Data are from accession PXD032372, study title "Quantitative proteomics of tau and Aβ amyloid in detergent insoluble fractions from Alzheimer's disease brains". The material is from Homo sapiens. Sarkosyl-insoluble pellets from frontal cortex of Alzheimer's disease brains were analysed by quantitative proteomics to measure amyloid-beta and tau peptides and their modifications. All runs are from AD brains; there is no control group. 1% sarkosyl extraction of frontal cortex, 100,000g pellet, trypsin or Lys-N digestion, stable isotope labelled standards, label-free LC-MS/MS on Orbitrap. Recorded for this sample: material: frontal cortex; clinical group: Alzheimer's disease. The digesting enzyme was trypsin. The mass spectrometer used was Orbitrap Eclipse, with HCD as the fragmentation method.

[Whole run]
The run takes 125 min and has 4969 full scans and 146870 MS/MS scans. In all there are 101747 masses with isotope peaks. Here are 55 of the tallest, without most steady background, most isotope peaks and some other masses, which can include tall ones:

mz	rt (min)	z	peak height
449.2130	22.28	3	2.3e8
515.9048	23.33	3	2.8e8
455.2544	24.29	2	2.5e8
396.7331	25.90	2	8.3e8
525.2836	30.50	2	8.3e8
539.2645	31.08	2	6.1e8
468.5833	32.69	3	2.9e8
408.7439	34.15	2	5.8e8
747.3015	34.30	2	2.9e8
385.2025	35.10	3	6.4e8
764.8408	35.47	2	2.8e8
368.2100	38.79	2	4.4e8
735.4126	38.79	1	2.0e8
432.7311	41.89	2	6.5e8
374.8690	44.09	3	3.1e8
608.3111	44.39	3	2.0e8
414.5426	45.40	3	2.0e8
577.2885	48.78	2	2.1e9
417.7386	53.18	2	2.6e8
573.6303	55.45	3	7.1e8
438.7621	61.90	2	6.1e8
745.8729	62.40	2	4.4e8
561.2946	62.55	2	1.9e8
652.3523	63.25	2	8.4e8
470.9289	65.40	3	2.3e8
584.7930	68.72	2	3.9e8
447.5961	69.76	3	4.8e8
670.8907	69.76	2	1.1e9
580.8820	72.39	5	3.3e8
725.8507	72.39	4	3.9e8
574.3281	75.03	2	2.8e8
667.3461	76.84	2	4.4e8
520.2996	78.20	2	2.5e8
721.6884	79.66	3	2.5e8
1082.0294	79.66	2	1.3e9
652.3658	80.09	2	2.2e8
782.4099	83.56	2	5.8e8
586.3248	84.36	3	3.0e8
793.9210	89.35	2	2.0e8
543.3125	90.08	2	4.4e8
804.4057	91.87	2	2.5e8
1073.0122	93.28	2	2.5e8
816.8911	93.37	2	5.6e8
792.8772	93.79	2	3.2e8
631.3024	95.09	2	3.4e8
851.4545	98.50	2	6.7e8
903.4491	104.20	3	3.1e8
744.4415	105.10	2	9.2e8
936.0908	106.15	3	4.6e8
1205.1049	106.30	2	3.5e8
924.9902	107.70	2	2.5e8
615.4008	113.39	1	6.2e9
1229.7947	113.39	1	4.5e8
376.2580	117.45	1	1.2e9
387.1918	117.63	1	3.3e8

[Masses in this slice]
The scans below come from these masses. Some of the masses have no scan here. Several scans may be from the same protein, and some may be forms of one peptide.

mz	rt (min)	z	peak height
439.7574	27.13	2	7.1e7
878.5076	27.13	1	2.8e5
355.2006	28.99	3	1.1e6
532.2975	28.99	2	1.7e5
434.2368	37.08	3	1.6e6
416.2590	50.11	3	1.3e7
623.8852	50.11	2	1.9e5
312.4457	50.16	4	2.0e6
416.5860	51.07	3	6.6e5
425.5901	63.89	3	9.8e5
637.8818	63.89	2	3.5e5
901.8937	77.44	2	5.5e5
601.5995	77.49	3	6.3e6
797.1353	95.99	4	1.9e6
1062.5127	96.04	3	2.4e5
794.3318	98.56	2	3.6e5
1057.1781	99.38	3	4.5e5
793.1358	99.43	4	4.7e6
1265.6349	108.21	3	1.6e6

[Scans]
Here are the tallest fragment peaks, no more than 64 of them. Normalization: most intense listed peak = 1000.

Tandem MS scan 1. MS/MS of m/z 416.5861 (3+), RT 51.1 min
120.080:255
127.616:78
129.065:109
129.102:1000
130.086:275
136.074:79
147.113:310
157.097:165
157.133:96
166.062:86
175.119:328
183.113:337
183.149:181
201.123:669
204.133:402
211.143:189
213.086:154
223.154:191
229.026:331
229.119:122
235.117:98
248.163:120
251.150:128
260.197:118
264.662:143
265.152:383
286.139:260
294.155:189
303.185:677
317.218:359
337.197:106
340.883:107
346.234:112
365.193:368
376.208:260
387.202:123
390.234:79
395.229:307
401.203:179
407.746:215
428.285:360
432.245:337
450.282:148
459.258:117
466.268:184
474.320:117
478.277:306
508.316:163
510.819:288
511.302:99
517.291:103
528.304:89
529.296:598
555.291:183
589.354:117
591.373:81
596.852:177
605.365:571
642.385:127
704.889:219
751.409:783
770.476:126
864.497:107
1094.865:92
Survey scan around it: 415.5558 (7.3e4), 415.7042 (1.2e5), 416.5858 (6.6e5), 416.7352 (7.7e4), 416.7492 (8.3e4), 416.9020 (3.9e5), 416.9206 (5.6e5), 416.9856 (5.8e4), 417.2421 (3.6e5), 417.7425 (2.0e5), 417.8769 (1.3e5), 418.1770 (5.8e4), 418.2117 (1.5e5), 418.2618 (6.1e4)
Best hit: AGVHIKLPN[+0.9840]LGK
Assignment confidence: very strong, 99%
Protein: Creatine kinase B-type (CKB, P12277)
What each peak is: 129.065 (b2+) | 129.102 (y1-H2O+) | 130.086 (y1-NH3+) | 147.113 (y1+) | 204.133 (y2+) | 265.152 (y5++) | 286.139 (int(N[+0.9840]LG)) | 294.155 (int(GVH)) | 317.218 (y3+) | 337.197 (a4+) | 365.193 (b4+) | 432.245 (y4+) | 450.282 (a5+) | 466.268 (b9++) | 478.277 (b5+) | 510.819 (y9++) | 529.296 (y5+) | 589.354 (b6-NH3+) | 642.385 (y6+) | 770.476 (y7+)

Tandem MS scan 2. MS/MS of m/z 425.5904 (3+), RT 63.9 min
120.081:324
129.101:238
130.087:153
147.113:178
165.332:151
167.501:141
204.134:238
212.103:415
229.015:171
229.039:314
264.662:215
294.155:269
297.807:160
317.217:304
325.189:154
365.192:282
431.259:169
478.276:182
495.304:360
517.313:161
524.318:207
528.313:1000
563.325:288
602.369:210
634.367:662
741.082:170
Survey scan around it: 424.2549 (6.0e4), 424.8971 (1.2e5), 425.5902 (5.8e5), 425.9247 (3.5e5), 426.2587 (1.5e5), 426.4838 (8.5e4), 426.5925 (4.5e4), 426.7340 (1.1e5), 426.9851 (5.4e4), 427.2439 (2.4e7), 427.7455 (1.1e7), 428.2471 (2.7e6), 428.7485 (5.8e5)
Relative to scan 1, the neutral mass is about 27.01 Da heavier. Shared peaks include that scan's b4+, b5+, y1+, y2+ and y3+. Shifted by that mass, divided by the ion's charge: scan 1's y9++ to 524.318.
Best hit: AGVHIK[+27.9949]LPNLGK
Assignment confidence: strong, 90%
Protein: Creatine kinase B-type (CKB, P12277)
What each peak is: 129.101 (y1-H2O+) | 130.087 (y1-NH3+) | 147.113 (y1+) | 204.134 (y2+) | 212.103 (int(PN)) | 264.662 (y5++) | 294.155 (int(GVH)) | 317.217 (y3+) | 325.189 (int(LPN)) | 365.192 (b4+) | 431.259 (y4+) | 478.276 (b5+) | 524.318 (y9++) | 528.313 (y5+) | 602.369 (y11++) | 634.367 (b6+)

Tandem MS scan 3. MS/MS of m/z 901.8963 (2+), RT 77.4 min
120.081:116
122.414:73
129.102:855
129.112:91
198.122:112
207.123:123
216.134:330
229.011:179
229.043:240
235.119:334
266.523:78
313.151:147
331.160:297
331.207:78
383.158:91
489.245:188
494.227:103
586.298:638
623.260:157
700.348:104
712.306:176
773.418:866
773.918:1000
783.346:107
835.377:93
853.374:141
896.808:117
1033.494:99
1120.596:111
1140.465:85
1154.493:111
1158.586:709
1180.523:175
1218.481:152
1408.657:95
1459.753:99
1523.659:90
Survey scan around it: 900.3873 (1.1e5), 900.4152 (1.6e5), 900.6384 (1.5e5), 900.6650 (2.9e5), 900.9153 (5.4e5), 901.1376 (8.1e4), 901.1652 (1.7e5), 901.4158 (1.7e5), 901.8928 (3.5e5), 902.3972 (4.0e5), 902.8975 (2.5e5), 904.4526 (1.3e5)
Best hit: SKDYEFM[+15.9949]WNPHLGY
Assignment confidence: strong, 90%
Also possible: SKDYEFMW[+15.9949]NPHLGY [very weak, 10%]
Protein: Creatine kinase B-type (CKB, P12277)
What each peak is (top candidate): 120.081 (immonium F) | 198.122 (b2-H2O+) | 216.134 (b2+) | 313.151 (b3-H2O+) | 331.160 (b3+) | 489.245 (y4+) | 494.227 (b4+) | 586.298 (y5+) | 623.260 (b5+) | 853.374 (b7-CH4SO+) | 1180.523 (y9+) | 1523.659 (y12-CH4SO+)

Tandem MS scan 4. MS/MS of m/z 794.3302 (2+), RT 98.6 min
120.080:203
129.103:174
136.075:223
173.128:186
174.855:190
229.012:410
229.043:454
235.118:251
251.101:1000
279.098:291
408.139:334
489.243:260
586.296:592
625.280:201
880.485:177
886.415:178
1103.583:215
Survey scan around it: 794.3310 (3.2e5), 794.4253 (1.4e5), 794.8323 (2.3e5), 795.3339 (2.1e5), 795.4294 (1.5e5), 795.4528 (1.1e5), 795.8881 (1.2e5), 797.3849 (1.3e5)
Compared with scan 3, this peptide measures about 215.13 Da lighter. The peaks in common include that scan's y4+ and y5+. Moved by the same mass: that scan's b4+ to 279.098 (b2+ here).
Best hit: DYEFM[+15.9949]WNPHLGY
Assignment confidence: strong, 90%
Protein: Creatine kinase B-type (CKB, P12277)
What each peak is: 120.080 (immonium F) | 136.075 (immonium Y) | 235.118 (int(PH)) | 251.101 (a2+) | 279.098 (b2+) | 408.139 (b3+) | 489.243 (y4+) | 586.296 (y5+) | 886.415 (y7+)

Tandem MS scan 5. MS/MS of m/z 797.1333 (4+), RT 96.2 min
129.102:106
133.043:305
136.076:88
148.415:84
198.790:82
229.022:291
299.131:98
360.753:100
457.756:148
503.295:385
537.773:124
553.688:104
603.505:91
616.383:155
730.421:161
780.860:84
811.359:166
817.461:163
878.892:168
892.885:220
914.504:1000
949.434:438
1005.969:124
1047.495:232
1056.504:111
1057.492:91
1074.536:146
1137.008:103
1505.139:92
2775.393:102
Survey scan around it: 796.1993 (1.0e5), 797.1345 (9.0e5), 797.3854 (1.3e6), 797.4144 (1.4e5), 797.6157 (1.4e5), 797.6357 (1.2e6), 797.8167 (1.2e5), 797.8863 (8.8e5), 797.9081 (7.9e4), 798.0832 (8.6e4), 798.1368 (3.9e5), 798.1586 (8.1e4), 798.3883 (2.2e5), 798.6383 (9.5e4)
Best hit: SKDYEFM[+15.9949]WNPHLGYILTC[+57.0215]PSNLGTGLR
Assignment confidence: strong, 90%
Protein: Creatine kinase B-type (CKB, P12277)
What each peak is: 133.043 (immonium C(cam)) | 136.076 (immonium Y) | 457.756 (y9++) | 503.295 (y5+) | 537.773 (y10++) | 616.383 (y6+) | 730.421 (y7+) | 811.359 (b13++) | 817.461 (y8+) | 892.885 (b14++) | 914.504 (y9+) | 949.434 (b15++) | 1005.969 (b16++) | 1047.495 (b17-H2O++) | 1056.504 (b17++) | 1074.536 (y10+)

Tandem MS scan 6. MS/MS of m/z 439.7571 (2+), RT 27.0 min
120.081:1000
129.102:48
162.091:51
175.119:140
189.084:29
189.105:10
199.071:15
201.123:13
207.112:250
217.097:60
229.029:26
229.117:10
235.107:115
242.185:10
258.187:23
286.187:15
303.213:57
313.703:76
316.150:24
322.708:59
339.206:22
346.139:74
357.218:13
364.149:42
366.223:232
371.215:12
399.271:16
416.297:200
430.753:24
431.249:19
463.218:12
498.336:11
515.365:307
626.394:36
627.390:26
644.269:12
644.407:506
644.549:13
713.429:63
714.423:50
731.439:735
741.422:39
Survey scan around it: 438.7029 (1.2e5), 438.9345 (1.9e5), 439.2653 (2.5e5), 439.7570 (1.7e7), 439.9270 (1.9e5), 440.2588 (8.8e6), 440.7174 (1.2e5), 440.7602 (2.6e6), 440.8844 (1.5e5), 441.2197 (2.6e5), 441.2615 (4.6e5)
Best hit: FSEVLKR
Assignment confidence: very strong, 99%
Protein: Creatine kinase B-type (CKB, P12277)
What each peak is: 120.081 (immonium F) | 175.119 (y1+) | 201.123 (int(EV-CO)) | 207.112 (a2+) | 217.097 (b2-H2O+) | 229.117 (int(EV)) | 235.107 (b2+) | 242.185 (int(LK)) | 258.187 (y4++) | 286.187 (y2-NH3+) | 303.213 (y2+) | 313.703 (y5-H2O++) | 316.150 (int(SEV)) | 322.708 (y5++) | 346.139 (b3-H2O+) | 357.218 (y6-H2O++) | 364.149 (b3+) | 366.223 (y6++) | 399.271 (y3-NH3+) | 416.297 (y3+) | 430.753 (prec-H2O++) | 463.218 (b4+) | 498.336 (y4-NH3+) | 515.365 (y4+) | 626.394 (y5-H2O+) | 644.407 (y5+) | 713.429 (y6-H2O+) | 731.439 (y6+)

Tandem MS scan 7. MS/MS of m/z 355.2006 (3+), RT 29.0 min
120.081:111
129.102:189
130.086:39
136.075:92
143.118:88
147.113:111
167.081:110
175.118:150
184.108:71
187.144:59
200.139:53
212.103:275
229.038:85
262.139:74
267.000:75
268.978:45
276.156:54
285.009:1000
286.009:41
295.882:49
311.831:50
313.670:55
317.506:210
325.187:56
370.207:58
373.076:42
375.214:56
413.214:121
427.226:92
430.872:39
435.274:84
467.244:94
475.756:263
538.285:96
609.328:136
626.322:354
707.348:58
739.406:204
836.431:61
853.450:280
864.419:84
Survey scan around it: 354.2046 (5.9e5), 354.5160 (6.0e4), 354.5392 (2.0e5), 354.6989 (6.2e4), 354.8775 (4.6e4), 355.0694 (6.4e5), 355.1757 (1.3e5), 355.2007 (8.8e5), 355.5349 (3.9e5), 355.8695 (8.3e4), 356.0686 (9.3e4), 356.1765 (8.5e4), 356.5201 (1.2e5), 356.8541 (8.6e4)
Best hit: LPNLGK[+27.9949]HEK
Assignment confidence: strong, 90%
Protein: Creatine kinase B-type (CKB, P12277)
What each peak is: 129.102 (y1-H2O+) | 130.086 (y1-NH3+) | 147.113 (y1+) | 276.156 (y2+) | 313.670 (y5++) | 317.506 (y8+++) | 325.187 (b3+) | 370.207 (y6++) | 413.214 (y3+) | 427.226 (y7++) | 467.244 (y8-NH3++) | 475.756 (y8++) | 626.322 (y5+) | 739.406 (y6+) | 836.431 (y7-NH3+) | 853.450 (y7+)

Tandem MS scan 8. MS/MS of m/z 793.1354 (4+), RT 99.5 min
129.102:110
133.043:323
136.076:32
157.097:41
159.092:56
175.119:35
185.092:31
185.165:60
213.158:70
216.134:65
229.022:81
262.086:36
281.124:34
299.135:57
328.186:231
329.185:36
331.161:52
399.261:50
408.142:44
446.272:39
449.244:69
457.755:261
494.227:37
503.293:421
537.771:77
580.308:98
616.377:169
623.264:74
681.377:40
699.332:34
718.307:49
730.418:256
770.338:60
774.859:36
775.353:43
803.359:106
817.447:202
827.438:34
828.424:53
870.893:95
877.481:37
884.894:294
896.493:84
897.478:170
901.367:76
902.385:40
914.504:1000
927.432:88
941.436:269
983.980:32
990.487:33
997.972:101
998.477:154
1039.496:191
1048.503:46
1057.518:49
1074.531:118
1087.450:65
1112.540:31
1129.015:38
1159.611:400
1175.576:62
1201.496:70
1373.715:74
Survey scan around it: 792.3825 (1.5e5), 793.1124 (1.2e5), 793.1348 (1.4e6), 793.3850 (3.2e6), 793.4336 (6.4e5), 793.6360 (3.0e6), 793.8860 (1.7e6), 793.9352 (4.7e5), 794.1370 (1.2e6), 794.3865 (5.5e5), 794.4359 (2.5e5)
Relative to scan 5, the neutral mass is about 15.99 Da lighter. Shared peaks include that scan's y5+, y6+, y7+, y8+, y9+, y9++, y10+ and y10++. Shifted by that mass, divided by the ion's charge: scan 5's b13++ to 803.359, b14++ to 884.894, b15++ to 941.436, b16++ to 997.972, b17++ to 1048.503.
Best hit: SKDYEFMWNPHLGYILTC[+57.0215]PSNLGTGLR
Assignment confidence: very strong, 99%
Protein: Creatine kinase B-type (CKB, P12277)
What each peak is: 133.043 (immonium C(cam)) | 136.076 (immonium Y) | 157.097 (int(PS-CO)) | 159.092 (immonium W) | 175.119 (y1+) | 185.092 (int(PS)) | 216.134 (b2+) | 262.086 (int(TC[+57.0215])) | 281.124 (int(PSN-H2O)) | 299.135 (int(PSN)) | 331.161 (b3+) | 408.142 (int(DYE)) | 446.272 (y4+) | 449.244 (y9-NH3++) | 457.755 (y9++) | 494.227 (b4+) | 503.293 (y5+) | 537.771 (y10++) | 616.377 (y6+) | 623.264 (b5+) | 699.332 (b17+++) | 718.307 (b11++) | 730.418 (y7+) | 770.338 (b6+) | 774.859 (b12++) | 803.359 (b13++) | 817.447 (y8+) | 884.894 (b14++) | 896.493 (y9-H2O+) | 897.478 (y9-NH3+) | 901.367 (b7+) | 914.504 (y9+) | 941.436 (b15++) | 997.972 (b16++) | 998.477 (b16++ M+1) | 1039.496 (b17-H2O++) | 1048.503 (b17++) | 1057.518 (y10-NH3+) | 1074.531 (y10+) | 1087.450 (b8+) | 1175.576 (y11+) | 1201.496 (b9+)

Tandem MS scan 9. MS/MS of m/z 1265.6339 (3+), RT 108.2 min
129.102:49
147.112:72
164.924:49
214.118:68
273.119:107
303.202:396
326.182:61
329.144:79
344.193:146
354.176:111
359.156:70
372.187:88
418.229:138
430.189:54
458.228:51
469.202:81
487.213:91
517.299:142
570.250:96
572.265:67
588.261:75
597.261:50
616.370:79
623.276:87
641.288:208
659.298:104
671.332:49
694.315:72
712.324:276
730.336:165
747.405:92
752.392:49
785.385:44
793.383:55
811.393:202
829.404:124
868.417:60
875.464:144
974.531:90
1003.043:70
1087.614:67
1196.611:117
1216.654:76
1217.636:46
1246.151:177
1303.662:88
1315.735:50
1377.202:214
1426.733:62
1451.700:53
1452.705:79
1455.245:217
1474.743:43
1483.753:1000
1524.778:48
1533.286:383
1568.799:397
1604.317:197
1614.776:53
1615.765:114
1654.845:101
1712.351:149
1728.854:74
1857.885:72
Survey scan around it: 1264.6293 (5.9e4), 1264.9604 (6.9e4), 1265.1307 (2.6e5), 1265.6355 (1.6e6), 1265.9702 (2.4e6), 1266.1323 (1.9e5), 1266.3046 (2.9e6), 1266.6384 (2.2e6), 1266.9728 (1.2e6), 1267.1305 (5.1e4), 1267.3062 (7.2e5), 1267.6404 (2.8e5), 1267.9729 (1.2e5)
Best hit: GTGGVDTAAVGGVFDVSNADRLGFSEVELVQMVVDGVK
Assignment confidence: very strong, 99%
Protein: Creatine kinase B-type (CKB, P12277)
What each peak is: 129.102 (y1-H2O+) | 147.112 (y1+) | 214.118 (int(GGV)) | 273.119 (b4+) | 303.202 (y3+) | 329.144 (int(GGVD)) | 344.193 (a5+) | 354.176 (b5-H2O+) | 359.156 (int(DTAA)) | 372.187 (b5+) | 418.229 (y4+) | 469.202 (b6-H2O+) | 487.213 (b6+) | 517.299 (y5+) | 570.250 (b7-H2O+) | 588.261 (b7+) | 616.370 (y6+) | 641.288 (b8-H2O+) | 659.298 (b8+) | 712.324 (b9-H2O+) | 730.336 (b9+) | 747.405 (y7+) | 811.393 (b10-H2O+) | 829.404 (b10+) | 868.417 (b11-H2O+) | 875.464 (y8+) | 974.531 (y9+) | 1003.043 (y18++) | 1087.614 (y10+) | 1196.611 (y22++) | 1216.654 (y11+) | 1246.151 (y23++) | 1303.662 (y24++) | 1315.735 (y12+) | 1377.202 (y25++) | 1426.733 (y26++) | 1451.700 (b30-H2O++) | 1455.245 (y27++) | 1474.743 (y28-H2O++) | 1483.753 (y28++) | 1533.286 (y29++) | 1568.799 (y30++) | 1604.317 (y31++) | 1654.845 (y32++) | 1712.351 (y33++)

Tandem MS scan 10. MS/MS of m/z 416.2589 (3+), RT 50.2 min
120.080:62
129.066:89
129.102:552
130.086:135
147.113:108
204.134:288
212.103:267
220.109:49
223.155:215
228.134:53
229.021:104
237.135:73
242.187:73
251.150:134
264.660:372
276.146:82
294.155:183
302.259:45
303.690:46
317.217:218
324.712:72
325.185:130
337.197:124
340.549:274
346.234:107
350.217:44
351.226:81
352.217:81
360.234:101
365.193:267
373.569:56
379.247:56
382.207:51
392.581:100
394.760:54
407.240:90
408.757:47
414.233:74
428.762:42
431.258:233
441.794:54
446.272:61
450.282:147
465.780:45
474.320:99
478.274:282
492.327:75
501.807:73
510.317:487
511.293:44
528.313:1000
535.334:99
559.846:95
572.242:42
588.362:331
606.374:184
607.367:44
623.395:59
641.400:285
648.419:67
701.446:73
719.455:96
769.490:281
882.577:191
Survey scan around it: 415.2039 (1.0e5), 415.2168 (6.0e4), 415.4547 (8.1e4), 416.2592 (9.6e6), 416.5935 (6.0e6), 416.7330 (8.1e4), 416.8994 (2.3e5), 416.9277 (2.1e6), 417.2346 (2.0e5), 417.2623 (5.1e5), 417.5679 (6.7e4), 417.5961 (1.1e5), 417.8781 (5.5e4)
Relative to scan 1, this peptide measures about 0.98 Da lighter. The peaks in common include scan 1's b2+, b4+, b5+, y1+, y2+ and y3+. Shifted by that mass, divided by the ion's charge: that scan's b9++ to 465.780, y4+ to 431.258, y5+ to 528.313, y5++ to 264.660, y6+ to 641.400.
Best hit: AGVHIKLPNLGK
Assignment confidence: very strong, 99%
Protein: Creatine kinase B-type (CKB, P12277)
What each peak is: 129.066 (b2+) | 129.102 (y1-H2O+) | 130.086 (y1-NH3+) | 147.113 (y1+) | 204.134 (y2+) | 212.103 (int(PN)) | 223.155 (int(HI-CO)) | 228.134 (b3+) | 237.135 (int(VH)) | 242.187 (int(IK)) | 251.150 (int(HI)) | 264.660 (y5++) | 294.155 (int(GVH)) | 303.690 (b6++) | 317.217 (y3+) | 325.185 (int(LPN)) | 337.197 (a4+) | 340.549 (y9+++) | 350.217 (int(VHI)) | 351.226 (b7-H2O++) | 360.234 (b7++) | 365.193 (b4+) | 373.569 (y10+++) | 379.247 (int(HIK)) | 382.207 (int(PNLG)) | 392.581 (y11+++) | 407.240 (int(GVHI)) | 408.757 (b8++) | 414.233 (y4-NH3+) | 431.258 (y4+) | 441.794 (y8++) | 450.282 (a5+) | 465.780 (b9++) | 478.274 (b5+) | 492.327 (int(HIKL)) | 501.807 (y9-NH3++) | 510.317 (y9++) | 511.293 (y5-NH3+) | 528.313 (y5+) | 559.846 (y10++) | 588.362 (y11++) | 606.374 (b6+) | 641.400 (y6+) | 701.446 (b7-H2O+) | 719.455 (b7+) | 769.490 (y7+) | 882.577 (y8+)

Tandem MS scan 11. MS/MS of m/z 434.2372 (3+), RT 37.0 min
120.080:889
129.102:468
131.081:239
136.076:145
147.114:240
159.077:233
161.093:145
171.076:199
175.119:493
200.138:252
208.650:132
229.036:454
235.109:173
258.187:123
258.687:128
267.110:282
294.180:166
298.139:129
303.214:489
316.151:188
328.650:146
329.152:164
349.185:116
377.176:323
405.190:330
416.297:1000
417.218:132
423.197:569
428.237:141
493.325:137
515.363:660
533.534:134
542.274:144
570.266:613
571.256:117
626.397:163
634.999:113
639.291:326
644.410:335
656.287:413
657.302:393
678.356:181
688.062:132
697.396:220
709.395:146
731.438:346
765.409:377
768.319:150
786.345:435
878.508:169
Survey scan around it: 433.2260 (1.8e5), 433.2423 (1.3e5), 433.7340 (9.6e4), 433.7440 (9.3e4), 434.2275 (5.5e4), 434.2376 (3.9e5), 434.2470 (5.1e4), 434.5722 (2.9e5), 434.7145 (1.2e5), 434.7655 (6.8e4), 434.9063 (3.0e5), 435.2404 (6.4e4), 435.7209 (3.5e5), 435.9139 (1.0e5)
Relative to scan 6, this peptide measures about 422.19 Da heavier. Shared peaks include that scan's y1+, y2+, y3+, y4+, y4++, y5+ and y6+. Moved by the same mass: scan 6's b2+ to 657.302 (b5+ here), b3+ to 786.345 (b6+ here).
Best hit: HEK[+27.9949]FSEVLKR
Assignment confidence: strong, 85%
Also possible: [+27.9949]-HEKFSEVLKR [very weak, 5%]
Protein: Creatine kinase B-type (CKB, P12277)
What each peak is (top candidate): 120.080 (immonium F) | 175.119 (y1+) | 200.138 (y3-NH3++) | 208.650 (y3++) | 235.109 (int(FS)) | 258.187 (y4++) | 267.110 (b2+) | 298.139 (int(SEV-H2O)) | 303.214 (y2+) | 316.151 (int(SEV)) | 329.152 (b5++) | 405.190 (b3-H2O+) | 416.297 (y3+) | 423.197 (b3+) | 428.237 (prec-H2O+++) | 515.363 (y4+) | 542.274 (a4+) | 570.266 (b4+) | 626.397 (y5-H2O+) | 639.291 (b5-H2O+) | 644.410 (y5+) | 657.302 (b5+) | 731.438 (y6+) | 768.319 (b6-H2O+) | 786.345 (b6+) | 878.508 (y7+)

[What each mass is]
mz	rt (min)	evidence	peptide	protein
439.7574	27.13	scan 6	FSEVLKR	CKB
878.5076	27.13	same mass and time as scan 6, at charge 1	FSEVLKR	CKB
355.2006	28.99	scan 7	LPNLGK[+27.9949]HEK	CKB
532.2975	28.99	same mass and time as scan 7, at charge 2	LPNLGK[+27.9949]HEK	CKB
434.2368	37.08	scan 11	HEK[+27.9949]FSEVLKR (site uncertain)	CKB
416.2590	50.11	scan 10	AGVHIKLPNLGK	CKB
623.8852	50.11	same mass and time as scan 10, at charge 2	AGVHIKLPNLGK	CKB
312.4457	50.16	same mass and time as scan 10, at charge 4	AGVHIKLPNLGK	CKB
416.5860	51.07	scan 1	AGVHIKLPN[+0.9840]LGK	CKB
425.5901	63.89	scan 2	AGVHIK[+27.9949]LPNLGK	CKB
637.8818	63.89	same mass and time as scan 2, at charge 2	AGVHIK[+27.9949]LPNLGK	CKB
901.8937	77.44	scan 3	SKDYEFM[+15.9949]WNPHLGY (site uncertain)	CKB
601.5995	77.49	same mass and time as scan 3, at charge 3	SKDYEFM[+15.9949]WNPHLGY (site uncertain)	CKB
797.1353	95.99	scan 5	SKDYEFM[+15.9949]WNPHLGYILTC[+57.0215]PSNLGTGLR	CKB
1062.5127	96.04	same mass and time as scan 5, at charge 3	SKDYEFM[+15.9949]WNPHLGYILTC[+57.0215]PSNLGTGLR	CKB
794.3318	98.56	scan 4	DYEFM[+15.9949]WNPHLGY	CKB
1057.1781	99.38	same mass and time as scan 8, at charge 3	SKDYEFMWNPHLGYILTC[+57.0215]PSNLGTGLR	CKB
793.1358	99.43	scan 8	SKDYEFMWNPHLGYILTC[+57.0215]PSNLGTGLR	CKB
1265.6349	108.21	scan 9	GTGGVDTAAVGGVFDVSNADRLGFSEVELVQMVVDGVK	CKB

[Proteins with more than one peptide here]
- Scans 1, 2, 3, 4, 5, 6, 7, 8, 9, 10 and 11: 8 peptides of Creatine kinase B-type (CKB, P12277). These scans cover residues 266-314 and 321-358 of its 381 residues.